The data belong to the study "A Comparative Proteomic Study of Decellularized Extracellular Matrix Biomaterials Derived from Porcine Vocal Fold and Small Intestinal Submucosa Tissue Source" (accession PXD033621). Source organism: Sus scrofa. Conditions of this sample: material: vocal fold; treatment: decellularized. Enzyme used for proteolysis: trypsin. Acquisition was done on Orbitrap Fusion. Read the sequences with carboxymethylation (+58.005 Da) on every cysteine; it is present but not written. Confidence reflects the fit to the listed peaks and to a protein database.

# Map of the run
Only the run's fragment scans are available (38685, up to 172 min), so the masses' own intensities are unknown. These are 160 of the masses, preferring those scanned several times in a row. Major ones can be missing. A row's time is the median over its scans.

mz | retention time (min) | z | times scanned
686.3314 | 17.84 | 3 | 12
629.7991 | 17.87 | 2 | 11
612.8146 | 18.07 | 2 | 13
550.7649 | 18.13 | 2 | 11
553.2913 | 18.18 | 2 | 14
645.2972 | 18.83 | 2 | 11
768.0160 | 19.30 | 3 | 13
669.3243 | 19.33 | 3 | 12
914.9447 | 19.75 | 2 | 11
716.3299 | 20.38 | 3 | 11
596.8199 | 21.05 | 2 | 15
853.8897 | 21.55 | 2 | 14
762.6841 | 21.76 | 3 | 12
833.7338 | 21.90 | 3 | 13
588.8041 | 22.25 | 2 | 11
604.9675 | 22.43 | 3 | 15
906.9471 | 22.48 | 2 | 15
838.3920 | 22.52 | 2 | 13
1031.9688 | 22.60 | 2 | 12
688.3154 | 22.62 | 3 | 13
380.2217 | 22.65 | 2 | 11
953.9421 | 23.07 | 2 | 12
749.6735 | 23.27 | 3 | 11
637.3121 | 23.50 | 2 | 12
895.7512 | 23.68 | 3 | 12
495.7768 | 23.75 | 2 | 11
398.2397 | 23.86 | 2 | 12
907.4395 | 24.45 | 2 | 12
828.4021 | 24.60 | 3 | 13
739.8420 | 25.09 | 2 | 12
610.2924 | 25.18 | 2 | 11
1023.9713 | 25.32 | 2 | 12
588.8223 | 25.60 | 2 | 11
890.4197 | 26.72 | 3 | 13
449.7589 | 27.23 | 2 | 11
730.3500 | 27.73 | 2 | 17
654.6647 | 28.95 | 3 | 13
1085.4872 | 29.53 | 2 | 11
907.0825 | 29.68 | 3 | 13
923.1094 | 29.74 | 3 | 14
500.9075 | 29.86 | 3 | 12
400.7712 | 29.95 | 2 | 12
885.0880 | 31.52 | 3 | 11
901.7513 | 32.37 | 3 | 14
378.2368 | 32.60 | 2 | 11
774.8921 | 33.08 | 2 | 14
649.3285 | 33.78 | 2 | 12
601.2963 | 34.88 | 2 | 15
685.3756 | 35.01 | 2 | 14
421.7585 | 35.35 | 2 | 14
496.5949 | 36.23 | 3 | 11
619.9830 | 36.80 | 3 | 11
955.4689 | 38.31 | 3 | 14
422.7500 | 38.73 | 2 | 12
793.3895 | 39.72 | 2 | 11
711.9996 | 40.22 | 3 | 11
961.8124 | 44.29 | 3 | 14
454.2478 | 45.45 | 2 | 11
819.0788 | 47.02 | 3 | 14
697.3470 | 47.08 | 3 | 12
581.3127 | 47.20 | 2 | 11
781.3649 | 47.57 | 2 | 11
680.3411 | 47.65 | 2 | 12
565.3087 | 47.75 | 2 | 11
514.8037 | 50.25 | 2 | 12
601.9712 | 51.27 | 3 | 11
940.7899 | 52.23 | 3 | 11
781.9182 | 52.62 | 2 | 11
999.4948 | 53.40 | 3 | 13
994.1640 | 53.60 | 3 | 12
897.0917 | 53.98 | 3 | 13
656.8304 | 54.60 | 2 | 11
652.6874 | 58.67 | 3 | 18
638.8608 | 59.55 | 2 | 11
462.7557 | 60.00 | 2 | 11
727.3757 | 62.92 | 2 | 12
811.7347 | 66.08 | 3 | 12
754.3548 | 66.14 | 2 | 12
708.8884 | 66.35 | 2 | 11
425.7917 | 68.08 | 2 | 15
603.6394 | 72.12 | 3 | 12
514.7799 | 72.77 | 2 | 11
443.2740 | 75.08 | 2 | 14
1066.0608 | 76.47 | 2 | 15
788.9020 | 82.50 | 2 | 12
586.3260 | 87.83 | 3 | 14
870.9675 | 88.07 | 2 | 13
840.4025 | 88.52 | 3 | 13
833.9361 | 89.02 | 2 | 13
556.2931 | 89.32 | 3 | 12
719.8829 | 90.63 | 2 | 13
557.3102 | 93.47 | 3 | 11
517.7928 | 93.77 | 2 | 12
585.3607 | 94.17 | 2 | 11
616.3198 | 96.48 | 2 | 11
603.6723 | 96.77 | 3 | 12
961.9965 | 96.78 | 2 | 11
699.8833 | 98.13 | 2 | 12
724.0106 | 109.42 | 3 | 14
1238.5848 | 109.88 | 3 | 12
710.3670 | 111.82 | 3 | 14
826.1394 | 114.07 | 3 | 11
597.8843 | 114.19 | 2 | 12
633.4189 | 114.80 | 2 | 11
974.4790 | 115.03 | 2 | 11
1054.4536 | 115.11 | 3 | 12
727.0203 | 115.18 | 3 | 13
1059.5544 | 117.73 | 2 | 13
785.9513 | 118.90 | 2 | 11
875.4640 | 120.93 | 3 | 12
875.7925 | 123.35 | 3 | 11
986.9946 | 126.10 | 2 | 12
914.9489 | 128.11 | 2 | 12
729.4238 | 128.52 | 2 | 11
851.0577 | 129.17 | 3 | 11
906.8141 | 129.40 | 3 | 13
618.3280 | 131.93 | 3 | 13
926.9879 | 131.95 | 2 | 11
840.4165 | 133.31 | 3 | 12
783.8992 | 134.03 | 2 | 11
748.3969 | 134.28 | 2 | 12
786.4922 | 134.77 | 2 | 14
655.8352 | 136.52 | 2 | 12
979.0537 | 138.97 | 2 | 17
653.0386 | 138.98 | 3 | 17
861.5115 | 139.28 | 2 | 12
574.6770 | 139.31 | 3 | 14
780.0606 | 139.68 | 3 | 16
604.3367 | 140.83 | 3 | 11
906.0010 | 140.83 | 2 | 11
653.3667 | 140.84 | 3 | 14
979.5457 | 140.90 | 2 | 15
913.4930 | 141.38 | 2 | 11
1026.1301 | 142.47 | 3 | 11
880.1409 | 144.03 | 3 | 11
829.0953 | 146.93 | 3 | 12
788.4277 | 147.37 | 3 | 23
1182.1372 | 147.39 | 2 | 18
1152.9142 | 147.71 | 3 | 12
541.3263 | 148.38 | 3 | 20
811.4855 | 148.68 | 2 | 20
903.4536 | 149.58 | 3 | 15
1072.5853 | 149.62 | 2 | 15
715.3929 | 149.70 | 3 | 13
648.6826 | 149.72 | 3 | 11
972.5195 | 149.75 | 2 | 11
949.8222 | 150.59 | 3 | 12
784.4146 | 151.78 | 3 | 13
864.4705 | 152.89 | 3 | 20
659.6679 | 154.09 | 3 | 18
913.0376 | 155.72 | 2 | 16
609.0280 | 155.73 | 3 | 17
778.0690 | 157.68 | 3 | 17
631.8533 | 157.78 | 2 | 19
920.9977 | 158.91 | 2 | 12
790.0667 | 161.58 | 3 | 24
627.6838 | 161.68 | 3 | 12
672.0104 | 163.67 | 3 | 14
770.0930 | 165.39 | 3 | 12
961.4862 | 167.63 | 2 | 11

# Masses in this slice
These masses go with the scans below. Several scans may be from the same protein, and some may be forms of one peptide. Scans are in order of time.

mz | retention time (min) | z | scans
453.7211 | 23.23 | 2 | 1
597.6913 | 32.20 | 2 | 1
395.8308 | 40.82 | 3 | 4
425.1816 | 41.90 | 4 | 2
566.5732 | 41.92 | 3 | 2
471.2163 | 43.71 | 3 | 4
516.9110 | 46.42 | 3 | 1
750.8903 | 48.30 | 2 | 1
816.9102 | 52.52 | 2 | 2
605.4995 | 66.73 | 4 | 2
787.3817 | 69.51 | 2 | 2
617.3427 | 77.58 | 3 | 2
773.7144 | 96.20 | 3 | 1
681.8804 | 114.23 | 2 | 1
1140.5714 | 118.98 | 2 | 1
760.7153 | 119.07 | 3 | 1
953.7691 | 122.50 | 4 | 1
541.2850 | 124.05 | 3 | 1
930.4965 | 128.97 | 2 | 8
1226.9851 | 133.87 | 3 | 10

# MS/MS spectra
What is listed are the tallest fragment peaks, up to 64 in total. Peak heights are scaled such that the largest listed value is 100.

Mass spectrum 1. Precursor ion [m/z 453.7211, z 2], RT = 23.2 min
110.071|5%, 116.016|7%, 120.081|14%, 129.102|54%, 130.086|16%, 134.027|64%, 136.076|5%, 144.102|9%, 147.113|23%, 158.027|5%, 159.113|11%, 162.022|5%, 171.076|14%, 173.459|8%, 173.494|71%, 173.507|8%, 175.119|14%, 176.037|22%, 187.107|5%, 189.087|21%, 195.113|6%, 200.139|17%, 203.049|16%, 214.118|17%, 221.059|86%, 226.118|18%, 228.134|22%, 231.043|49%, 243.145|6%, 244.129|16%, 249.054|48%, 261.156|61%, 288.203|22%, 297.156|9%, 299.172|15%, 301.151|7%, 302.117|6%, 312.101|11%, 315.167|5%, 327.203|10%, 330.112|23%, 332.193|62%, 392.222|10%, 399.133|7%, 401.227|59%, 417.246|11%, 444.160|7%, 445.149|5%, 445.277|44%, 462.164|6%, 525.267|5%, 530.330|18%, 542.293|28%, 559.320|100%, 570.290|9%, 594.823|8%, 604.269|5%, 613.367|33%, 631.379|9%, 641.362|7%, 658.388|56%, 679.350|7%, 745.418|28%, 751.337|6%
Proposed peptides:
1. CSVNLANK, 0.99
Source protein: Four and a half LIM domains protein 1 (F6PXR6)
Marked peaks:
110.071|5% = none, 116.016|7% = none, 120.081|14% = none, 129.102|54% = y1-H2O, 130.086|16% = y1-NH3, 134.027|64% = a1, 136.076|5% = none, 144.102|9% = none, 147.113|23% = y1, 158.027|5% = none, 159.113|11% = internal-SV-CO, 162.022|5% = none, 171.076|14% = none, 173.459|8% = none, 173.494|71% = none, 173.507|8% = none, 175.119|14% = none, 176.037|22% = none, 187.107|5% = internal-SV, 189.087|21% = none, 195.113|6% = none, 200.139|17% = internal-NL-CO, 203.049|16% = none, 214.118|17% = internal-VN, 221.059|86% = a2, 226.118|18% = none, 228.134|22% = internal-NL, 231.043|49% = b2-H2O, 243.145|6% = y2-H2O, 244.129|16% = y2-NH3, 249.054|48% = b2, 261.156|61% = y2, 288.203|22% = none, 297.156|9% = none, 299.172|15% = internal-NLA, 301.151|7% = internal-SVN, 302.117|6% = none, 312.101|11% = none, 315.167|5% = y3-NH3, 327.203|10% = internal-VNL, 330.112|23% = b3-H2O, 332.193|62% = y3, 392.222|10% = none, 399.133|7% = none, 401.227|59% = none, 417.246|11% = none, 444.160|7% = none, 445.149|5% = none, 445.277|44% = y4, 462.164|6% = b4, 525.267|5% = none, 530.330|18% = none, 542.293|28% = y5-NH3, 559.320|100% = y5, 570.290|9% = none, 594.823|8% = none, 604.269|5% = none, 613.367|33% = none, 631.379|9% = none, 641.362|7% = y6-NH3, 658.388|56% = y6, 679.350|7% = none, 745.418|28% = y7, 751.337|6% = none

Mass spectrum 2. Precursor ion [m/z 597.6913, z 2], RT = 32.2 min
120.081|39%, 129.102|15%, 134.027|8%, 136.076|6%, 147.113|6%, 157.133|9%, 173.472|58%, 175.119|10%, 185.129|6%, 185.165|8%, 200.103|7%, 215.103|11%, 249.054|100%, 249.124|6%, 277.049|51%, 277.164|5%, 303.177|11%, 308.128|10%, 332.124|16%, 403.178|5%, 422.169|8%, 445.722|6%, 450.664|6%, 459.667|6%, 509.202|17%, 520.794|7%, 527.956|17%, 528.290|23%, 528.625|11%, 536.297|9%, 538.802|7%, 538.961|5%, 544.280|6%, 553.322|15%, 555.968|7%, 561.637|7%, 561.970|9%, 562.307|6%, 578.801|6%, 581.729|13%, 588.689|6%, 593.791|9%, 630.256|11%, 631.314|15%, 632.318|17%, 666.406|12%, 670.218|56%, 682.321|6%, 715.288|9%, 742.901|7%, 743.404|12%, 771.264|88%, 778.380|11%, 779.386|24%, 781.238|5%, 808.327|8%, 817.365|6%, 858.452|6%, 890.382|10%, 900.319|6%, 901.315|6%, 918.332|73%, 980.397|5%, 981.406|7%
Proposed peptides:
1. DCFTCSNCK, 0.99
Source protein: Four and a half LIM domains protein 1 (F6PXR6)
Marked peaks:
120.081|39% = imm. F, 129.102|15% = y1-H2O, 134.027|8% = none, 136.076|6% = none, 147.113|6% = y1, 157.133|9% = none, 173.472|58% = none, 175.119|10% = none, 185.129|6% = none, 185.165|8% = none, 200.103|7% = none, 215.103|11% = none, 249.054|100% = a2, 249.124|6% = internal-FT, 277.049|51% = b2, 277.164|5% = none, 303.177|11% = none, 308.128|10% = y2, 332.124|16% = none, 403.178|5% = none, 422.169|8% = y3, 445.722|6% = none, 450.664|6% = y7-H2O++, 459.667|6% = y7++, 509.202|17% = y4, 520.794|7% = none, 527.956|17% = none, 528.290|23% = none, 528.625|11% = none, 536.297|9% = none, 538.802|7% = none, 538.961|5% = none, 544.280|6% = none, 553.322|15% = none, 555.968|7% = none, 561.637|7% = none, 561.970|9% = none, 562.307|6% = none, 578.801|6% = none, 581.729|13% = none, 588.689|6% = p-H2O++, 593.791|9% = none, 630.256|11% = none, 631.314|15% = none, 632.318|17% = none, 666.406|12% = none, 670.218|56% = y5, 682.321|6% = none, 715.288|9% = none, 742.901|7% = none, 743.404|12% = none, 771.264|88% = y6, 778.380|11% = none, 779.386|24% = none, 781.238|5% = none, 808.327|8% = none, 817.365|6% = none, 858.452|6% = none, 890.382|10% = none, 900.319|6% = y7-H2O, 901.315|6% = y7-H2O iso1, 918.332|73% = y7, 980.397|5% = none, 981.406|7% = none

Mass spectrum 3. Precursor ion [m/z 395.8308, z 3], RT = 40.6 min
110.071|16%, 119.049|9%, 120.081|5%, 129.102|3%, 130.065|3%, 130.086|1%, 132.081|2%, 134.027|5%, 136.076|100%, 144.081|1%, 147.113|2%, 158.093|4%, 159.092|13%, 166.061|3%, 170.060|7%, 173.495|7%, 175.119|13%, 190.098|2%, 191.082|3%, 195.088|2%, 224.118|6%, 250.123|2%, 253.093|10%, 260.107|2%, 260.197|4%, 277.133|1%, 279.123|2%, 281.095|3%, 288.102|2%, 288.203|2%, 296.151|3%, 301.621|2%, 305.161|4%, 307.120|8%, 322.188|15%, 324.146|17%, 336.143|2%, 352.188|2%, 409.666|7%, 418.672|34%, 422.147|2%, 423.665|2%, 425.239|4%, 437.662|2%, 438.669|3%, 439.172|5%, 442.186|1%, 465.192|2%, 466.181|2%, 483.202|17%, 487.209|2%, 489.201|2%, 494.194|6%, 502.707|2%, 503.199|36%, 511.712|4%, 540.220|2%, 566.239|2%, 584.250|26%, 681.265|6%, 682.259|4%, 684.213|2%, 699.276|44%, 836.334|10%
Proposed peptides:
1. YWHDTCFR, 0.99
Source protein: Four and a half LIM domains protein 1 (F6PXR6)
Marked peaks:
110.071|16% = imm. H, 119.049|9% = none, 120.081|5% = imm. F, 129.102|3% = none, 130.065|3% = none, 130.086|1% = none, 132.081|2% = none, 134.027|5% = none, 136.076|100% = imm. Y, 144.081|1% = none, 147.113|2% = none, 158.093|4% = y1-NH3, 159.092|13% = imm. W, 166.061|3% = none, 170.060|7% = none, 173.495|7% = none, 175.119|13% = y1, 190.098|2% = none, 191.082|3% = none, 195.088|2% = none, 224.118|6% = none, 250.123|2% = none, 253.093|10% = internal-HD, 260.107|2% = none, 260.197|4% = none, 277.133|1% = none, 279.123|2% = none, 281.095|3% = none, 288.102|2% = none, 288.203|2% = none, 296.151|3% = internal-WH-CO, 301.621|2% = b4++, 305.161|4% = y2-NH3, 307.120|8% = none, 322.188|15% = y2, 324.146|17% = internal-WH, 336.143|2% = none, 352.188|2% = none, 409.666|7% = y6-H2O++, 418.672|34% = y6++, 422.147|2% = none, 423.665|2% = none, 425.239|4% = none, 437.662|2% = none, 438.669|3% = none, 439.172|5% = internal-WHD, 442.186|1% = none, 465.192|2% = y3-H2O, 466.181|2% = y3-NH3, 483.202|17% = y3, 487.209|2% = b3, 489.201|2% = none, 494.194|6% = none, 502.707|2% = y7-H2O++, 503.199|36% = y7-NH3++, 511.712|4% = y7++, 540.220|2% = internal-WHDT, 566.239|2% = y4-H2O, 584.250|26% = y4, 681.265|6% = y5-H2O, 682.259|4% = none, 684.213|2% = none, 699.276|44% = y5, 836.334|10% = y6

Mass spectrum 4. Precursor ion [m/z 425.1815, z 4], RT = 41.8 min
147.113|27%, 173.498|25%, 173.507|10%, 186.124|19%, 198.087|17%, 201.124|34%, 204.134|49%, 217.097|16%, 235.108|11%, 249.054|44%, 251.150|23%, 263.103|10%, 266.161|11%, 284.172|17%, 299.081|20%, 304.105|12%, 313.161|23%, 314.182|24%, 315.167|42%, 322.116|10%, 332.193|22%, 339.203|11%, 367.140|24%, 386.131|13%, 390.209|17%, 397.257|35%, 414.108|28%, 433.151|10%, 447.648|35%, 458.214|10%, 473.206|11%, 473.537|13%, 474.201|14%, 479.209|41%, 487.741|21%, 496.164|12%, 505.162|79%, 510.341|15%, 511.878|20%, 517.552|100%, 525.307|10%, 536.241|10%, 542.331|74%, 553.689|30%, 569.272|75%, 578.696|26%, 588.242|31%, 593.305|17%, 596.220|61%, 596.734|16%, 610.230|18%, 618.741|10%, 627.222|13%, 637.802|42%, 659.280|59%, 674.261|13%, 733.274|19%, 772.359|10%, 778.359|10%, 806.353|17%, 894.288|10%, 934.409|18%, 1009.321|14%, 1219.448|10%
Proposed peptides:
1. FDCHYCRDPLQGK, 0.99
Source protein: Four and a half LIM domains protein 1 (F6PXR6)
Marked peaks:
147.113|27% = y1, 173.498|25% = none, 173.507|10% = none, 186.124|19% = y2-H2O, 198.087|17% = none, 201.124|34% = none, 204.134|49% = y2, 217.097|16% = none, 235.108|11% = a2, 249.054|44% = none, 251.150|23% = none, 263.103|10% = b2, 266.161|11% = none, 284.172|17% = none, 299.081|20% = none, 304.105|12% = none, 313.161|23% = none, 314.182|24% = y3-H2O, 315.167|42% = y3-NH3, 322.116|10% = none, 332.193|22% = y3, 339.203|11% = internal-PLQ, 367.140|24% = none, 386.131|13% = b8+++, 390.209|17% = none, 397.257|35% = none, 414.108|28% = internal-DCH, 433.151|10% = internal-CRD, 447.648|35% = none, 458.214|10% = none, 473.206|11% = none, 473.537|13% = none, 474.201|14% = none, 479.209|41% = y11+++, 487.741|21% = y8++, 496.164|12% = none, 505.162|79% = none, 510.341|15% = none, 511.878|20% = none, 517.552|100% = y12+++, 525.307|10% = y5-NH3, 536.241|10% = none, 542.331|74% = y5, 553.689|30% = none, 569.272|75% = y9++, 578.696|26% = b8++, 588.242|31% = none, 593.305|17% = none, 596.220|61% = none, 596.734|16% = none, 610.230|18% = none, 618.741|10% = none, 627.222|13% = b9++, 637.802|42% = y10++, 659.280|59% = none, 674.261|13% = none, 733.274|19% = none, 772.359|10% = none, 778.359|10% = none, 806.353|17% = none, 894.288|10% = none, 934.409|18% = none, 1009.321|14% = none, 1219.448|10% = none

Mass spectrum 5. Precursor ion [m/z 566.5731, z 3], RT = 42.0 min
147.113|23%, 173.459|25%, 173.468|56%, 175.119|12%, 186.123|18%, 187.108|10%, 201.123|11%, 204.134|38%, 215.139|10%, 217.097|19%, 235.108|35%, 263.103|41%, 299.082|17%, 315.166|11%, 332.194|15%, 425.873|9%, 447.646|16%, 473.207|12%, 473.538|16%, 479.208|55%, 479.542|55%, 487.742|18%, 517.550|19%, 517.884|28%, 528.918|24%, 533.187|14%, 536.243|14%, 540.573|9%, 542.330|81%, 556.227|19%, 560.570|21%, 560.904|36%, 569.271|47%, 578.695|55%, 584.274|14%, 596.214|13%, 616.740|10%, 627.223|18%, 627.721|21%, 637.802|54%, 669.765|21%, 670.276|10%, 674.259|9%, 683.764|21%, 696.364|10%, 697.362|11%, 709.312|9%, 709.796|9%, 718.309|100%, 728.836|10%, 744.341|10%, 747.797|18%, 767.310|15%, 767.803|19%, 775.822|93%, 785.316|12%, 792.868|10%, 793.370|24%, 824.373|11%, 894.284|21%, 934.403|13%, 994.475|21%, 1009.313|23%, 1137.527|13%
Same neutral mass as scan 4, at another charge and at about the same time. Shared peaks include that scan's y2, y3, y5, y8++, y9++, y10++, y11+++ and y12+++.
Proposed peptides:
1. FDCHYCRDPLQGK, 0.99
Source protein: Four and a half LIM domains protein 1 (F6PXR6)
Marked peaks:
147.113|23% = y1, 173.459|25% = none, 173.468|56% = none, 175.119|12% = none, 186.123|18% = y2-H2O, 187.108|10% = y2-NH3, 201.123|11% = none, 204.134|38% = y2, 215.139|10% = none, 217.097|19% = none, 235.108|35% = a2, 263.103|41% = b2, 299.082|17% = internal-CH, 315.166|11% = y3-NH3, 332.194|15% = y3, 425.873|9% = none, 447.646|16% = none, 473.207|12% = none, 473.538|16% = none, 479.208|55% = y11+++, 479.542|55% = y11+++ iso1, 487.742|18% = y8++, 517.550|19% = y12+++, 517.884|28% = y12+++ iso1, 528.918|24% = none, 533.187|14% = none, 536.243|14% = none, 540.573|9% = none, 542.330|81% = y5, 556.227|19% = none, 560.570|21% = p-H2O+++, 560.904|36% = p-H2O+++ iso1, 569.271|47% = y9++, 578.695|55% = b8++, 584.274|14% = none, 596.214|13% = internal-YCRD, 616.740|10% = none, 627.223|18% = b9++, 627.721|21% = b9++ iso1, 637.802|54% = y10++, 669.765|21% = none, 670.276|10% = none, 674.259|9% = none, 683.764|21% = b10++, 696.364|10% = none, 697.362|11% = none, 709.312|9% = none, 709.796|9% = y11-NH3++, 718.309|100% = y11++, 728.836|10% = none, 744.341|10% = none, 747.797|18% = b11++, 767.310|15% = none, 767.803|19% = none, 775.822|93% = y12++, 785.316|12% = none, 792.868|10% = none, 793.370|24% = none, 824.373|11% = none, 894.284|21% = none, 934.403|13% = none, 994.475|21% = none, 1009.313|23% = none, 1137.527|13% = y9

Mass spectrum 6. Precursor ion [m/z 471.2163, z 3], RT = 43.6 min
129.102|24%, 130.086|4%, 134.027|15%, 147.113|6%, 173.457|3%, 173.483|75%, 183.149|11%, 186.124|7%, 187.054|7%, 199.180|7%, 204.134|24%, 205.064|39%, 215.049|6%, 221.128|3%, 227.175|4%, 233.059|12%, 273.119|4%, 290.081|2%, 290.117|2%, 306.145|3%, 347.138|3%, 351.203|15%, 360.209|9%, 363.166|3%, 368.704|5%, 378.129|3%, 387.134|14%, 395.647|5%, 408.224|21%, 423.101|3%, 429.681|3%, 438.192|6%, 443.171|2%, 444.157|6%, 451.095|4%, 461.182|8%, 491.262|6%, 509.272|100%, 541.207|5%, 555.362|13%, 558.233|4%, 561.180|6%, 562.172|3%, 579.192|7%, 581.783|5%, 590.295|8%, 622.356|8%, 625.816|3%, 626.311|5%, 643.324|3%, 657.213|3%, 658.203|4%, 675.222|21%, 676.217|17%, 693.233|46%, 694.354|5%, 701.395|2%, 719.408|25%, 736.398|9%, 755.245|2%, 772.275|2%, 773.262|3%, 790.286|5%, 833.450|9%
Proposed peptides:
1. CAGCKNPITGFGK, 0.99
Source protein: Four and a half LIM domains protein 1 (F6PXR6)
Marked peaks:
129.102|24% = y1-H2O, 130.086|4% = y1-NH3, 134.027|15% = a1, 147.113|6% = y1, 173.457|3% = none, 173.483|75% = none, 183.149|11% = none, 186.124|7% = y2-H2O, 187.054|7% = none, 199.180|7% = none, 204.134|24% = y2, 205.064|39% = a2, 215.049|6% = b2-H2O, 221.128|3% = none, 227.175|4% = none, 233.059|12% = b2, 273.119|4% = none, 290.081|2% = b3, 290.117|2% = internal-CK, 306.145|3% = internal-TGF, 347.138|3% = internal-GCK, 351.203|15% = y3, 360.209|9% = y7++, 363.166|3% = internal-TGFG, 368.704|5% = none, 378.129|3% = none, 387.134|14% = b7-NH3++, 395.647|5% = b7++, 408.224|21% = y4, 423.101|3% = a4, 429.681|3% = none, 438.192|6% = none, 443.171|2% = none, 444.157|6% = none, 451.095|4% = b4, 461.182|8% = internal-GCKN, 491.262|6% = y5-H2O, 509.272|100% = y5, 541.207|5% = none, 555.362|13% = none, 558.233|4% = none, 561.180|6% = b5-H2O, 562.172|3% = none, 579.192|7% = b5, 581.783|5% = y11-NH3++, 590.295|8% = y11++, 622.356|8% = y6, 625.816|3% = y12++, 626.311|5% = none, 643.324|3% = none, 657.213|3% = none, 658.203|4% = none, 675.222|21% = b6-H2O, 676.217|17% = none, 693.233|46% = b6, 694.354|5% = none, 701.395|2% = y7-H2O, 719.408|25% = y7, 736.398|9% = none, 755.245|2% = none, 772.275|2% = b7-H2O, 773.262|3% = b7-NH3, 790.286|5% = b7, 833.450|9% = y8

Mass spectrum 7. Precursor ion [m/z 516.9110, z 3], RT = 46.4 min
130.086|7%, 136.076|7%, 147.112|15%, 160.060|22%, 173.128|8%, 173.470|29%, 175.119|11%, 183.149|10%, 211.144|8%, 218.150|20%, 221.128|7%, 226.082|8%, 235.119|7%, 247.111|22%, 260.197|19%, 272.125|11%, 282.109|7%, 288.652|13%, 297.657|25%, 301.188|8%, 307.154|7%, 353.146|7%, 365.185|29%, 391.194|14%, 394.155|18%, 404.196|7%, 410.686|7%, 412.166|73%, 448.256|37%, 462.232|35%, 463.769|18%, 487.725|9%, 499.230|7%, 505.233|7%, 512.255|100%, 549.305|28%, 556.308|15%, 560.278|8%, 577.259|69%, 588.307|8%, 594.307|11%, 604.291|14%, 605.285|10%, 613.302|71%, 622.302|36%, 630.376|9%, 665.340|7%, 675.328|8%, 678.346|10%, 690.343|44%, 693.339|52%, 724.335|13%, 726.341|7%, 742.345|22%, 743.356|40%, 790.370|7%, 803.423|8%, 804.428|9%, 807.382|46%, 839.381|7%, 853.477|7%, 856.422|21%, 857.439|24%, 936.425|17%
Proposed peptides:
1. CLHPLANETFM(+15.99)AK, 0.99
Source protein: Four and a half LIM domains protein 1 (F6PXR6)
Marked peaks:
130.086|7% = y1-NH3, 136.076|7% = none, 147.112|15% = y1, 160.060|22% = none, 173.128|8% = none, 173.470|29% = none, 175.119|11% = none, 183.149|10% = internal-PL-CO, 211.144|8% = internal-PL, 218.150|20% = y2, 221.128|7% = none, 226.082|8% = none, 235.119|7% = internal-HP, 247.111|22% = a2, 260.197|19% = none, 272.125|11% = none, 282.109|7% = none, 288.652|13% = none, 297.657|25% = none, 301.188|8% = y3-CH4SO, 307.154|7% = y5++, 353.146|7% = none, 365.185|29% = y3, 391.194|14% = none, 394.155|18% = b3-H2O, 404.196|7% = b7++, 410.686|7% = none, 412.166|73% = b3, 448.256|37% = y4-CH4SO, 462.232|35% = none, 463.769|18% = none, 487.725|9% = none, 499.230|7% = none, 505.233|7% = none, 512.255|100% = y4, 549.305|28% = y5-CH4SO, 556.308|15% = none, 560.278|8% = y10-H2O++, 577.259|69% = none, 588.307|8% = none, 594.307|11% = a5, 604.291|14% = b5-H2O, 605.285|10% = none, 613.302|71% = y5, 622.302|36% = b5, 630.376|9% = none, 665.340|7% = a6, 675.328|8% = b6-H2O, 678.346|10% = y6-CH4SO, 690.343|44% = none, 693.339|52% = b6, 724.335|13% = y6-H2O, 726.341|7% = none, 742.345|22% = y6, 743.356|40% = none, 790.370|7% = none, 803.423|8% = none, 804.428|9% = none, 807.382|46% = b7, 839.381|7% = none, 853.477|7% = none, 856.422|21% = none, 857.439|24% = none, 936.425|17% = b8

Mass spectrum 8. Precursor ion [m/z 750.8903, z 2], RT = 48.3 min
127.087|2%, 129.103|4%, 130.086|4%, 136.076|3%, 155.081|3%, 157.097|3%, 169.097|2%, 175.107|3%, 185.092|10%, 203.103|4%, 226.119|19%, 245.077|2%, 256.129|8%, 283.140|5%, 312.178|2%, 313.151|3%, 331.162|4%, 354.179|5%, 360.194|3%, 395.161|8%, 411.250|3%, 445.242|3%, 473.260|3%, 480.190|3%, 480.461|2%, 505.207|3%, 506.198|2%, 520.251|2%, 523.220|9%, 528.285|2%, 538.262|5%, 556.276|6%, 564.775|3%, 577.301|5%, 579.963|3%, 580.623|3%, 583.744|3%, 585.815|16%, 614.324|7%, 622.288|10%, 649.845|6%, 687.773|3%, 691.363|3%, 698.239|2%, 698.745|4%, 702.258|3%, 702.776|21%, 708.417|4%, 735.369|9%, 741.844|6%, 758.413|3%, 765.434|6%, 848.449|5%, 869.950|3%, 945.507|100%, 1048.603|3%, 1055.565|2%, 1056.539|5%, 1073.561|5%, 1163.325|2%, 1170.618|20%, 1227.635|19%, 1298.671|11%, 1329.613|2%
Proposed peptides:
1. TTAGPQPLLVQSCK, 0.99
Source protein: Talin 1 (TLN1, A0A8D0MJU2)
Marked peaks:
127.087|2% = internal-GP-CO, 129.103|4% = y1-H2O, 130.086|4% = y1-NH3, 136.076|3% = none, 155.081|3% = internal-GP, 157.097|3% = none, 169.097|2% = none, 175.107|3% = a2, 185.092|10% = b2-H2O, 203.103|4% = b2, 226.119|19% = internal-PQ, 245.077|2% = none, 256.129|8% = b3-H2O, 283.140|5% = internal-GPQ, 312.178|2% = none, 313.151|3% = b4-H2O, 331.162|4% = b4, 354.179|5% = internal-AGPQ, 360.194|3% = none, 395.161|8% = y3, 411.250|3% = none, 445.242|3% = none, 473.260|3% = y8++, 480.190|3% = none, 480.461|2% = none, 505.207|3% = y4-H2O, 506.198|2% = y4-NH3, 520.251|2% = none, 523.220|9% = y4, 528.285|2% = y9-H2O++, 538.262|5% = b6-H2O, 556.276|6% = b6, 564.775|3% = none, 577.301|5% = y10-NH3++, 579.963|3% = none, 580.623|3% = none, 583.744|3% = none, 585.815|16% = y10++, 614.324|7% = y11++, 622.288|10% = y5, 649.845|6% = y12++, 687.773|3% = none, 691.363|3% = y13-H2O++, 698.239|2% = none, 698.745|4% = none, 702.258|3% = none, 702.776|21% = none, 708.417|4% = none, 735.369|9% = y6, 741.844|6% = none, 758.413|3% = none, 765.434|6% = none, 848.449|5% = y7, 869.950|3% = none, 945.507|100% = y8, 1048.603|3% = none, 1055.565|2% = y9-H2O, 1056.539|5% = y9-NH3, 1073.561|5% = y9, 1163.325|2% = none, 1170.618|20% = y10, 1227.635|19% = y11, 1298.671|11% = y12, 1329.613|2% = none

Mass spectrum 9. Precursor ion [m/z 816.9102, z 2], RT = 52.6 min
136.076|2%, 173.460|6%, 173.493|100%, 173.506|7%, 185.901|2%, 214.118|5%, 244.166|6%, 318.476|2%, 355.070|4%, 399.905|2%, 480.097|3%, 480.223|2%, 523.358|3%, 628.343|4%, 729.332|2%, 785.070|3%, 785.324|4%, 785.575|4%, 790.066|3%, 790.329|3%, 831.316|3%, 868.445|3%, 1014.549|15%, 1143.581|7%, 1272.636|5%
Proposed peptides:
1. AAAFEEPENETVVVK, 0.90
Source protein: Talin 1 (TLN1, A0A8D0MJU2)
Marked peaks:
136.076|2% = none, 173.460|6% = none, 173.493|100% = none, 173.506|7% = none, 185.901|2% = none, 214.118|5% = b3, 244.166|6% = none, 318.476|2% = none, 355.070|4% = none, 399.905|2% = none, 480.097|3% = none, 480.223|2% = none, 523.358|3% = none, 628.343|4% = none, 729.332|2% = none, 785.070|3% = none, 785.324|4% = none, 785.575|4% = none, 790.066|3% = none, 790.329|3% = none, 831.316|3% = none, 868.445|3% = none, 1014.549|15% = y9, 1143.581|7% = y10, 1272.636|5% = y11

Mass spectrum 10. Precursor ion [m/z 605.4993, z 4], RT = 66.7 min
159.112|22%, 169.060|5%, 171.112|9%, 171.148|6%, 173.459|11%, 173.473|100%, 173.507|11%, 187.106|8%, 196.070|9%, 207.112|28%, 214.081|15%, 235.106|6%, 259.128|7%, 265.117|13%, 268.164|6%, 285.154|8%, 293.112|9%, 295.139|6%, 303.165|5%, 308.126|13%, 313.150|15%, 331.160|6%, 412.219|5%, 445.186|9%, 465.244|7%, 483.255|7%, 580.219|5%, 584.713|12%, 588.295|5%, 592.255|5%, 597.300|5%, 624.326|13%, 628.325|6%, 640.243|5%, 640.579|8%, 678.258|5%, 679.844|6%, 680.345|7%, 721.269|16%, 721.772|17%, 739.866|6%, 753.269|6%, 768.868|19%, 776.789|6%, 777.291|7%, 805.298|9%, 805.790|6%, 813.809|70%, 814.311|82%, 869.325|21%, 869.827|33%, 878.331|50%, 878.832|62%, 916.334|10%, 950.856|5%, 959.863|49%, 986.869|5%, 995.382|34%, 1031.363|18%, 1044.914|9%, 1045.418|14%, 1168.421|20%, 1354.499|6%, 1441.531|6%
Proposed peptides:
1. GSSVVAYEGQSWHDYCFHCK, 0.99
Source protein: Four and a half LIM domains protein 1 (F6PXR6)
Marked peaks:
159.112|22% = internal-SV-CO, 169.060|5% = none, 171.112|9% = internal-VA, 171.148|6% = none, 173.459|11% = none, 173.473|100% = none, 173.507|11% = none, 187.106|8% = internal-SV, 196.070|9% = none, 207.112|28% = internal-AY-CO, 214.081|15% = b3-H2O, 235.106|6% = internal-AY, 259.128|7% = none, 265.117|13% = internal-YE-CO, 268.164|6% = none, 285.154|8% = none, 293.112|9% = internal-YE, 295.139|6% = none, 303.165|5% = a4, 308.126|13% = y2, 313.150|15% = b4-H2O, 331.160|6% = b4, 412.219|5% = b5-H2O, 445.186|9% = y3, 465.244|7% = none, 483.255|7% = b6-H2O, 580.219|5% = none, 584.713|12% = y8++, 588.295|5% = none, 592.255|5% = y4, 597.300|5% = none, 624.326|13% = none, 628.325|6% = none, 640.243|5% = y14+++, 640.579|8% = y14+++ iso1, 678.258|5% = none, 679.844|6% = none, 680.345|7% = none, 721.269|16% = y10++, 721.772|17% = y10++ iso1, 739.866|6% = none, 753.269|6% = y5, 768.868|19% = none, 776.789|6% = y11-NH3++, 777.291|7% = y11-NH3++ iso1, 805.298|9% = y12-NH3++, 805.790|6% = none, 813.809|70% = y12++, 814.311|82% = y12++ iso1, 869.325|21% = y13-H2O++, 869.827|33% = y13-H2O++ iso1, 878.331|50% = y13++, 878.832|62% = y13++ iso1, 916.334|10% = y6, 950.856|5% = y14-H2O++, 959.863|49% = y14++, 986.869|5% = y15-NH3++, 995.382|34% = y15++, 1031.363|18% = y7, 1044.914|9% = y16++, 1045.418|14% = y16++ iso1, 1168.421|20% = y8, 1354.499|6% = y9, 1441.531|6% = y10

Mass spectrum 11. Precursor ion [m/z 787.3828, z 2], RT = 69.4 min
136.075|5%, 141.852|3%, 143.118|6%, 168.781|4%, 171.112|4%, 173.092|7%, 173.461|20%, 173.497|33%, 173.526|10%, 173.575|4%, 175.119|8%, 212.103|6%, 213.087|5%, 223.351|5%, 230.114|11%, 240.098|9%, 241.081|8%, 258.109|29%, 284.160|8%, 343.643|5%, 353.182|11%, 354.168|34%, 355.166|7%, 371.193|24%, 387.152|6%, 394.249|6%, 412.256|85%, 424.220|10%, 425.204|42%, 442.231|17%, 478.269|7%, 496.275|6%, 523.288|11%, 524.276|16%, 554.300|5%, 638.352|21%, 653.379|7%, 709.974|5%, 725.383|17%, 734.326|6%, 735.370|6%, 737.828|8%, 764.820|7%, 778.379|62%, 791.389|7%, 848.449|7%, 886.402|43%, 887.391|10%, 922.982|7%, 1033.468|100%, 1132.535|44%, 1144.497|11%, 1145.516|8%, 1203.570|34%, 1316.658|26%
Proposed peptides:
1. QELAVFCSPEPPAK, 0.99
Source protein: Talin 1 (TLN1, A0A8D0MJU2)
Marked peaks:
136.075|5% = none, 141.852|3% = none, 143.118|6% = internal-AV-CO, 168.781|4% = none, 171.112|4% = internal-AV, 173.092|7% = none, 173.461|20% = none, 173.497|33% = none, 173.526|10% = none, 173.575|4% = none, 175.119|8% = none, 212.103|6% = none, 213.087|5% = none, 223.351|5% = none, 230.114|11% = a2, 240.098|9% = b2-H2O, 241.081|8% = b2-NH3, 258.109|29% = b2, 284.160|8% = none, 343.643|5% = none, 353.182|11% = b3-H2O, 354.168|34% = b3-NH3, 355.166|7% = none, 371.193|24% = b3, 387.152|6% = none, 394.249|6% = none, 412.256|85% = y4, 424.220|10% = b4-H2O, 425.204|42% = b4-NH3, 442.231|17% = b4, 478.269|7% = none, 496.275|6% = none, 523.288|11% = b5-H2O, 524.276|16% = b5-NH3, 554.300|5% = none, 638.352|21% = y6, 653.379|7% = none, 709.974|5% = none, 725.383|17% = y7, 734.326|6% = none, 735.370|6% = none, 737.828|8% = none, 764.820|7% = none, 778.379|62% = p-H2O++, 791.389|7% = none, 848.449|7% = none, 886.402|43% = y8, 887.391|10% = none, 922.982|7% = none, 1033.468|100% = b9, 1132.535|44% = y10, 1144.497|11% = b10-H2O, 1145.516|8% = none, 1203.570|34% = y11, 1316.658|26% = y12

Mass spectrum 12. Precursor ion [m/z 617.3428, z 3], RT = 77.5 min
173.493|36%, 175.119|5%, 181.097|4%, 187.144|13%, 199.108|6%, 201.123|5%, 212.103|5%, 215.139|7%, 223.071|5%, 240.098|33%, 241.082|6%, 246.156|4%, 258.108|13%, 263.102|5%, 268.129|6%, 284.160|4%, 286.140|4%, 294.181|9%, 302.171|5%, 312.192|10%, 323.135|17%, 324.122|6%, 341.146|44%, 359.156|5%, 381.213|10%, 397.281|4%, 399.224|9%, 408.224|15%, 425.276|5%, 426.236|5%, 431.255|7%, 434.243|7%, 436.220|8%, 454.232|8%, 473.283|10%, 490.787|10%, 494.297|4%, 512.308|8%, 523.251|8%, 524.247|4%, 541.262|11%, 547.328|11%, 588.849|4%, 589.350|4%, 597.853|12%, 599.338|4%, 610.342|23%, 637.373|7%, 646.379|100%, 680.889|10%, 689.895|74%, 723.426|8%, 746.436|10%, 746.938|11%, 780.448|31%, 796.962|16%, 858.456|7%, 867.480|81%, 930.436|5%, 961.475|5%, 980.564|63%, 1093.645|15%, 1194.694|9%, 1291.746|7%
Proposed peptides:
1. EQTLSPTIISGLHNIAR, 0.99
Source protein: Protein transport protein Sec31A (SEC31A, A0A4X1TIM3)
Marked peaks:
173.493|36% = none, 175.119|5% = y1, 181.097|4% = internal-PT-H2O, 187.144|13% = internal-TL-CO, 199.108|6% = internal-PT, 201.123|5% = internal-LS, 212.103|5% = none, 215.139|7% = internal-TL, 223.071|5% = none, 240.098|33% = b2-H2O, 241.082|6% = b2-NH3, 246.156|4% = y2, 258.108|13% = b2, 263.102|5% = none, 268.129|6% = internal-SPT-H2O, 284.160|4% = internal-TLS-H2O, 286.140|4% = internal-SPT, 294.181|9% = internal-PTI-H2O, 302.171|5% = internal-TLS, 312.192|10% = internal-PTI, 323.135|17% = none, 324.122|6% = none, 341.146|44% = b3-H2O, 359.156|5% = b3, 381.213|10% = none, 397.281|4% = none, 399.224|9% = internal-TLSP, 408.224|15% = none, 425.276|5% = internal-PTII, 426.236|5% = none, 431.255|7% = none, 434.243|7% = y8++, 436.220|8% = none, 454.232|8% = b4-H2O, 473.283|10% = y4, 490.787|10% = y9++, 494.297|4% = none, 512.308|8% = internal-PTIIS, 523.251|8% = none, 524.247|4% = none, 541.262|11% = b5-H2O, 547.328|11% = y10++, 588.849|4% = y11-H2O++, 589.350|4% = y11-H2O++ iso1, 597.853|12% = y11++, 599.338|4% = none, 610.342|23% = y5, 637.373|7% = y12-H2O++, 646.379|100% = y12++, 680.889|10% = y13-H2O++, 689.895|74% = y13++, 723.426|8% = y6, 746.436|10% = y14++, 746.938|11% = y14++ iso1, 780.448|31% = y7, 796.962|16% = y15++, 858.456|7% = none, 867.480|81% = y8, 930.436|5% = none, 961.475|5% = none, 980.564|63% = y9, 1093.645|15% = y10, 1194.694|9% = y11, 1291.746|7% = y12

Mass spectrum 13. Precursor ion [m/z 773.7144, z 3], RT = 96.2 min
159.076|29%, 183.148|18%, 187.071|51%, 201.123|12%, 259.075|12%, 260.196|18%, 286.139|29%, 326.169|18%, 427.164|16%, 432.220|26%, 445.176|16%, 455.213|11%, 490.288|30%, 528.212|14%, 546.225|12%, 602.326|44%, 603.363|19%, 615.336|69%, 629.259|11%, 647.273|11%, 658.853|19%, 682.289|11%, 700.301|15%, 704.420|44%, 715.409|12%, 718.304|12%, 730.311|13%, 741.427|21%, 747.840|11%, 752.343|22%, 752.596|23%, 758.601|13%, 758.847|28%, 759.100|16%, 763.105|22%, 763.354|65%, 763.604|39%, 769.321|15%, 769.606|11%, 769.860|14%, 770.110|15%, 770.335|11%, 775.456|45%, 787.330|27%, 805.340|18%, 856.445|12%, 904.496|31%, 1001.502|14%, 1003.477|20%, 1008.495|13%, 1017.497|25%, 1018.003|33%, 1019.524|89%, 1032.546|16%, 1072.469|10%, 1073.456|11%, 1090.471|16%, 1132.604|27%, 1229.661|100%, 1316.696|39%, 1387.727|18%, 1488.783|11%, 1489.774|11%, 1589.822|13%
Proposed peptides:
1. GEVPCSVTTASPLDEATLTELK, 0.99
Source protein: ATP synthase peripheral stalk subunit OSCP, mitochondrial (ATP5PO, Q2EN81)
Marked peaks:
159.076|29% = a2, 183.148|18% = none, 187.071|51% = b2, 201.123|12% = internal-VT, 259.075|12% = internal-PC, 260.196|18% = y2, 286.139|29% = b3, 326.169|18% = internal-EVP, 427.164|16% = none, 432.220|26% = none, 445.176|16% = internal-VPCS, 455.213|11% = internal-PLDE, 490.288|30% = y4, 528.212|14% = none, 546.225|12% = internal-PCSVT, 602.326|44% = none, 603.363|19% = y5, 615.336|69% = y11++, 629.259|11% = none, 647.273|11% = internal-PCSVTT, 658.853|19% = y12++, 682.289|11% = none, 700.301|15% = none, 704.420|44% = y6, 715.409|12% = none, 718.304|12% = none, 730.311|13% = b7, 741.427|21% = none, 747.840|11% = none, 752.343|22% = none, 752.596|23% = none, 758.601|13% = none, 758.847|28% = none, 759.100|16% = none, 763.105|22% = none, 763.354|65% = none, 763.604|39% = none, 769.321|15% = none, 769.606|11% = none, 769.860|14% = none, 770.110|15% = none, 770.335|11% = none, 775.456|45% = y7, 787.330|27% = none, 805.340|18% = none, 856.445|12% = none, 904.496|31% = y8, 1001.502|14% = y9-H2O, 1003.477|20% = none, 1008.495|13% = y19-H2O++, 1017.497|25% = y19++, 1018.003|33% = y19++ iso1, 1019.524|89% = y9, 1032.546|16% = none, 1072.469|10% = b11-H2O, 1073.456|11% = none, 1090.471|16% = b11, 1132.604|27% = y10, 1229.661|100% = y11, 1316.696|39% = y12, 1387.727|18% = y13, 1488.783|11% = y14, 1489.774|11% = y14 iso1, 1589.822|13% = y15

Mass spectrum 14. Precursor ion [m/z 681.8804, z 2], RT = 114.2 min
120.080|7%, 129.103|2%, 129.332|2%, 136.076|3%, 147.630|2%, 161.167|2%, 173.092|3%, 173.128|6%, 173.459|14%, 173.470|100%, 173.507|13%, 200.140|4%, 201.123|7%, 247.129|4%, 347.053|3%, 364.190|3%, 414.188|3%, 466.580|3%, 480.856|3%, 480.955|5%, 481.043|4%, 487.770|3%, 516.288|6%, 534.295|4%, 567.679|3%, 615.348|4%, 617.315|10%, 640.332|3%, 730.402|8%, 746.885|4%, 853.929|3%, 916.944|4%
Proposed peptides:
1. TVYVAVLPTTADL, 0.99
Source protein: Isoleucine--tRNA ligase, cytoplasmic (IARS1, A0A8D0NUF4)
Marked peaks:
120.080|7% = none, 129.103|2% = none, 129.332|2% = none, 136.076|3% = imm. Y, 147.630|2% = none, 161.167|2% = none, 173.092|3% = none, 173.128|6% = a2, 173.459|14% = none, 173.470|100% = none, 173.507|13% = none, 200.140|4% = none, 201.123|7% = b2, 247.129|4% = y2, 347.053|3% = none, 364.190|3% = b3, 414.188|3% = none, 466.580|3% = none, 480.856|3% = none, 480.955|5% = none, 481.043|4% = none, 487.770|3% = none, 516.288|6% = b5-H2O, 534.295|4% = b5, 567.679|3% = none, 615.348|4% = b6-H2O, 617.315|10% = y6, 640.332|3% = none, 730.402|8% = y7, 746.885|4% = none, 853.929|3% = none, 916.944|4% = none

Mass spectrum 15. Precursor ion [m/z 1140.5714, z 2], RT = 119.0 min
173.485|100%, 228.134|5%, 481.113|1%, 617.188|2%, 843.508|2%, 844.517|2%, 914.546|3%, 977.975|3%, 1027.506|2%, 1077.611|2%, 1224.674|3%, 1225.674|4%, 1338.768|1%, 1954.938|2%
Proposed peptides:
1. VQVPNCDEIFYAGTGNLLLR, 0.90
Source protein: Coatomer subunit alpha (A0A8D1HYW8)
Marked peaks:
173.485|100% = none, 228.134|5% = b2, 481.113|1% = none, 617.188|2% = none, 843.508|2% = y8, 844.517|2% = none, 914.546|3% = y9, 977.975|3% = none, 1027.506|2% = none, 1077.611|2% = y10, 1224.674|3% = y11, 1225.674|4% = y11 iso1, 1338.768|1% = none, 1954.938|2% = none

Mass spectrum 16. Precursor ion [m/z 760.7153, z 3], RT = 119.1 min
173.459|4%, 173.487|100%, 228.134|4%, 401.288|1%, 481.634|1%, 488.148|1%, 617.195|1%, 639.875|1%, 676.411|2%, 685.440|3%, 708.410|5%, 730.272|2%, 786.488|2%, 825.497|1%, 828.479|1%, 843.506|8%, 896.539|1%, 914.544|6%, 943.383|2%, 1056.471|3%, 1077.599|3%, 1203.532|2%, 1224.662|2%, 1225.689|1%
Same neutral mass as scan 15, at another charge and at about the same time. The peaks in common include scan 15's b2, y8, y9, y10 and y11.
Proposed peptides:
1. VQVPNCDEIFYAGTGNLLLR, 0.90
Source protein: Coatomer subunit alpha (A0A8D1HYW8)
Marked peaks:
173.459|4% = none, 173.487|100% = none, 228.134|4% = b2, 401.288|1% = y3, 481.634|1% = none, 488.148|1% = internal-PNCD, 617.195|1% = none, 639.875|1% = none, 676.411|2% = none, 685.440|3% = y6, 708.410|5% = none, 730.272|2% = internal-PNCDEI, 786.488|2% = y7, 825.497|1% = y8-H2O, 828.479|1% = none, 843.506|8% = y8, 896.539|1% = y9-H2O, 914.544|6% = y9, 943.383|2% = b8, 1056.471|3% = b9, 1077.599|3% = y10, 1203.532|2% = b10, 1224.662|2% = y11, 1225.689|1% = none

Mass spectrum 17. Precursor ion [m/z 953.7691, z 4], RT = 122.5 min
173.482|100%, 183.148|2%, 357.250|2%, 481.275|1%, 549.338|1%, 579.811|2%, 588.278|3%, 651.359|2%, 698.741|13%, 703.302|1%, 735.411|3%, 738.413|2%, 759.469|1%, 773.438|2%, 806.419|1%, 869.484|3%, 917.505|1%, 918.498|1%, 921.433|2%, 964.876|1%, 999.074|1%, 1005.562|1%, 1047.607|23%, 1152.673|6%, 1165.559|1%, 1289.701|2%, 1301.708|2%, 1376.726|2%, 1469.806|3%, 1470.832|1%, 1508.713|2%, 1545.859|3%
Proposed peptides:
1. LSSSFGNLDPFGTGQPLPPLQIPQQTAQHSVVLPLK, 0.60
Source protein: Protein transport protein Sec31A (SEC31A, A0A4X1TIM3), if the peptide is right
Marked peaks:
173.482|100% = none, 183.148|2% = none, 357.250|2% = y3, 481.275|1% = none, 549.338|1% = internal-PPLQI, 579.811|2% = none, 588.278|3% = internal-PFGTGQ, 651.359|2% = none, 698.741|13% = y19+++, 703.302|1% = none, 735.411|3% = none, 738.413|2% = none, 759.469|1% = none, 773.438|2% = y14++, 806.419|1% = b8, 869.484|3% = none, 917.505|1% = none, 918.498|1% = none, 921.433|2% = b9, 964.876|1% = none, 999.074|1% = y18++, 1005.562|1% = none, 1047.607|23% = y19++, 1152.673|6% = y21++, 1165.559|1% = b11, 1289.701|2% = none, 1301.708|2% = none, 1376.726|2% = none, 1469.806|3% = none, 1470.832|1% = none, 1508.713|2% = b15, 1545.859|3% = y14

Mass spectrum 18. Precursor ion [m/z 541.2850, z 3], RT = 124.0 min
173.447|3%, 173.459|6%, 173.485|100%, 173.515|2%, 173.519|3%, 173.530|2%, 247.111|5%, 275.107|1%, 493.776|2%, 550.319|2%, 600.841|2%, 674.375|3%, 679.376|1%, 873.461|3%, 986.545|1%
Proposed peptides:
1. CLFTLLGHLDYIR, 0.90
Source protein: Coatomer subunit alpha (A0A8D1HYW8)
Marked peaks:
173.447|3% = none, 173.459|6% = none, 173.485|100% = none, 173.515|2% = none, 173.519|3% = none, 173.530|2% = none, 247.111|5% = a2, 275.107|1% = b2, 493.776|2% = y8++, 550.319|2% = y9++, 600.841|2% = y10++, 674.375|3% = y11++, 679.376|1% = y5, 873.461|3% = y7, 986.545|1% = y8

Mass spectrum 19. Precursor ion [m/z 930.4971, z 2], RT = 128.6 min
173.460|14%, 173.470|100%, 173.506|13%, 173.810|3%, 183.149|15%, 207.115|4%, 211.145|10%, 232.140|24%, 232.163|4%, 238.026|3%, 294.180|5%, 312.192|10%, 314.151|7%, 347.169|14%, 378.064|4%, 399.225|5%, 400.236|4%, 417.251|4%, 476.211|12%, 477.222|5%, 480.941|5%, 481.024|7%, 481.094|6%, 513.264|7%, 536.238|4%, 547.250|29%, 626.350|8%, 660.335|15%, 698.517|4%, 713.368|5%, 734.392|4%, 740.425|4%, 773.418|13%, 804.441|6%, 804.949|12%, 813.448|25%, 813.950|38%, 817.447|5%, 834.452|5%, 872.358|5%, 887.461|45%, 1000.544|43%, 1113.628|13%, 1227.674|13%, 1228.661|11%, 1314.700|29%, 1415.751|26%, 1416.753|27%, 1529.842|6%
Proposed peptides:
1. FSPLTSNLINLLAEN(+0.98)GR, 0.99
Source protein: ATP synthase peripheral stalk subunit OSCP, mitochondrial (ATP5PO, Q2EN81)
Marked peaks:
173.460|14% = none, 173.470|100% = none, 173.506|13% = none, 173.810|3% = none, 183.149|15% = internal-PL-CO, 207.115|4% = a2, 211.145|10% = internal-PL, 232.140|24% = y2, 232.163|4% = none, 238.026|3% = none, 294.180|5% = internal-PLT-H2O, 312.192|10% = internal-PLT, 314.151|7% = b3-H2O, 347.169|14% = y3, 378.064|4% = none, 399.225|5% = internal-SPLT, 400.236|4% = none, 417.251|4% = none, 476.211|12% = y4, 477.222|5% = none, 480.941|5% = none, 481.024|7% = none, 481.094|6% = none, 513.264|7% = internal-PLTSN, 536.238|4% = none, 547.250|29% = y5, 626.350|8% = internal-PLTSNL, 660.335|15% = y6, 698.517|4% = none, 713.368|5% = none, 734.392|4% = none, 740.425|4% = none, 773.418|13% = y7, 804.441|6% = y15-H2O++, 804.949|12% = none, 813.448|25% = y15++, 813.950|38% = y15++ iso1, 817.447|5% = none, 834.452|5% = none, 872.358|5% = none, 887.461|45% = y8, 1000.544|43% = y9, 1113.628|13% = y10, 1227.674|13% = y11, 1228.661|11% = none, 1314.700|29% = y12, 1415.751|26% = y13, 1416.753|27% = y13 iso1, 1529.842|6% = none

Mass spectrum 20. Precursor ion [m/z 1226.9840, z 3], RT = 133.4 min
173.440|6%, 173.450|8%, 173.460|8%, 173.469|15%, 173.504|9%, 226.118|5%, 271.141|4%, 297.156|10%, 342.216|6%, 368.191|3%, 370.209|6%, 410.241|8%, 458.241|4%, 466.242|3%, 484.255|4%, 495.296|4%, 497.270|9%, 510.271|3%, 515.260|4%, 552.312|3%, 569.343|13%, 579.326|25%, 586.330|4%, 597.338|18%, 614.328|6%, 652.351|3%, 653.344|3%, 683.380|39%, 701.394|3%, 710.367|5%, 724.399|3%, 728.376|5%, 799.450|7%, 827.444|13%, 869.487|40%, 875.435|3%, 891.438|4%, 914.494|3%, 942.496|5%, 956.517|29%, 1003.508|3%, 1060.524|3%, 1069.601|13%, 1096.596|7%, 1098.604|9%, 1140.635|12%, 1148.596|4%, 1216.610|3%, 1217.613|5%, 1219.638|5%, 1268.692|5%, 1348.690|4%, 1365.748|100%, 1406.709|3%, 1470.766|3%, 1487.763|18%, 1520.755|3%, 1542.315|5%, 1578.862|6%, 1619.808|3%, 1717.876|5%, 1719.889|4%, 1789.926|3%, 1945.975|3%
Proposed peptides: not identified

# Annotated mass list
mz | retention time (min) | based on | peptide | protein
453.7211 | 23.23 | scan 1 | CSVNLANK | Four and a half LIM domains protein 1 (F6PXR6)
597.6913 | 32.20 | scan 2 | DCFTCSNCK | Four and a half LIM domains protein 1 (F6PXR6)
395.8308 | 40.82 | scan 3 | YWHDTCFR | Four and a half LIM domains protein 1 (F6PXR6)
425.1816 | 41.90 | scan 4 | FDCHYCRDPLQGK | Four and a half LIM domains protein 1 (F6PXR6)
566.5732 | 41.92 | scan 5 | FDCHYCRDPLQGK | Four and a half LIM domains protein 1 (F6PXR6)
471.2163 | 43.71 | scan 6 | CAGCKNPITGFGK | Four and a half LIM domains protein 1 (F6PXR6)
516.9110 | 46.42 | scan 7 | CLHPLANETFM(+15.99)AK | Four and a half LIM domains protein 1 (F6PXR6)
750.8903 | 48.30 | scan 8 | TTAGPQPLLVQSCK | TLN1
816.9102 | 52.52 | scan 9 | AAAFEEPENETVVVK | TLN1
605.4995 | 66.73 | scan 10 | GSSVVAYEGQSWHDYCFHCK | Four and a half LIM domains protein 1 (F6PXR6)
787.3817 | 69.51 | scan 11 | QELAVFCSPEPPAK | TLN1
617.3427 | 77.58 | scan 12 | EQTLSPTIISGLHNIAR | SEC31A
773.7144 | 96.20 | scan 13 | GEVPCSVTTASPLDEATLTELK | ATP5PO
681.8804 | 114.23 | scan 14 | TVYVAVLPTTADL | IARS1
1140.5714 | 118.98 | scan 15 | VQVPNCDEIFYAGTGNLLLR | Coatomer subunit alpha (A0A8D1HYW8)
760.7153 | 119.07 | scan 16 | VQVPNCDEIFYAGTGNLLLR | Coatomer subunit alpha (A0A8D1HYW8)
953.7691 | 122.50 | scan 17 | LSSSFGNLDPFGTGQPLPPLQIPQQTAQHSVVLPLK (uncertain) | SEC31A, if the peptide is right
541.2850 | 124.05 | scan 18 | CLFTLLGHLDYIR | Coatomer subunit alpha (A0A8D1HYW8)
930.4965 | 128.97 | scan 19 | FSPLTSNLINLLAEN(+0.98)GR | ATP5PO
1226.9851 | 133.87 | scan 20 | unassigned | -

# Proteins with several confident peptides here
- Scans 1, 2, 3, 4, 5, 6, 7 and 10: 7 peptides of Four and a half LIM domains protein 1 (F6PXR6). These scans cover residues 49-61, 104-111, 115-127, 169-177, 265-297 and 299-306 of its 324 residues.
- Scans 8, 9 and 11: 3 peptides of Talin 1 (TLN1, A0A8D0MJU2). These scans cover residues 944-957, 2222-2235 and 2544-2558 of its 2608 residues.
- Scans 13 and 19: 2 peptides of ATP synthase peripheral stalk subunit OSCP, mitochondrial (ATP5PO, Q2EN81). These scans cover residues 101-117 and 137-158 of its 213 residues.
- Scans 15, 16 and 18: 2 peptides of Coatomer subunit alpha (A0A8D1HYW8). These scans cover residues 116-128 and 479-498 of its 1255 residues.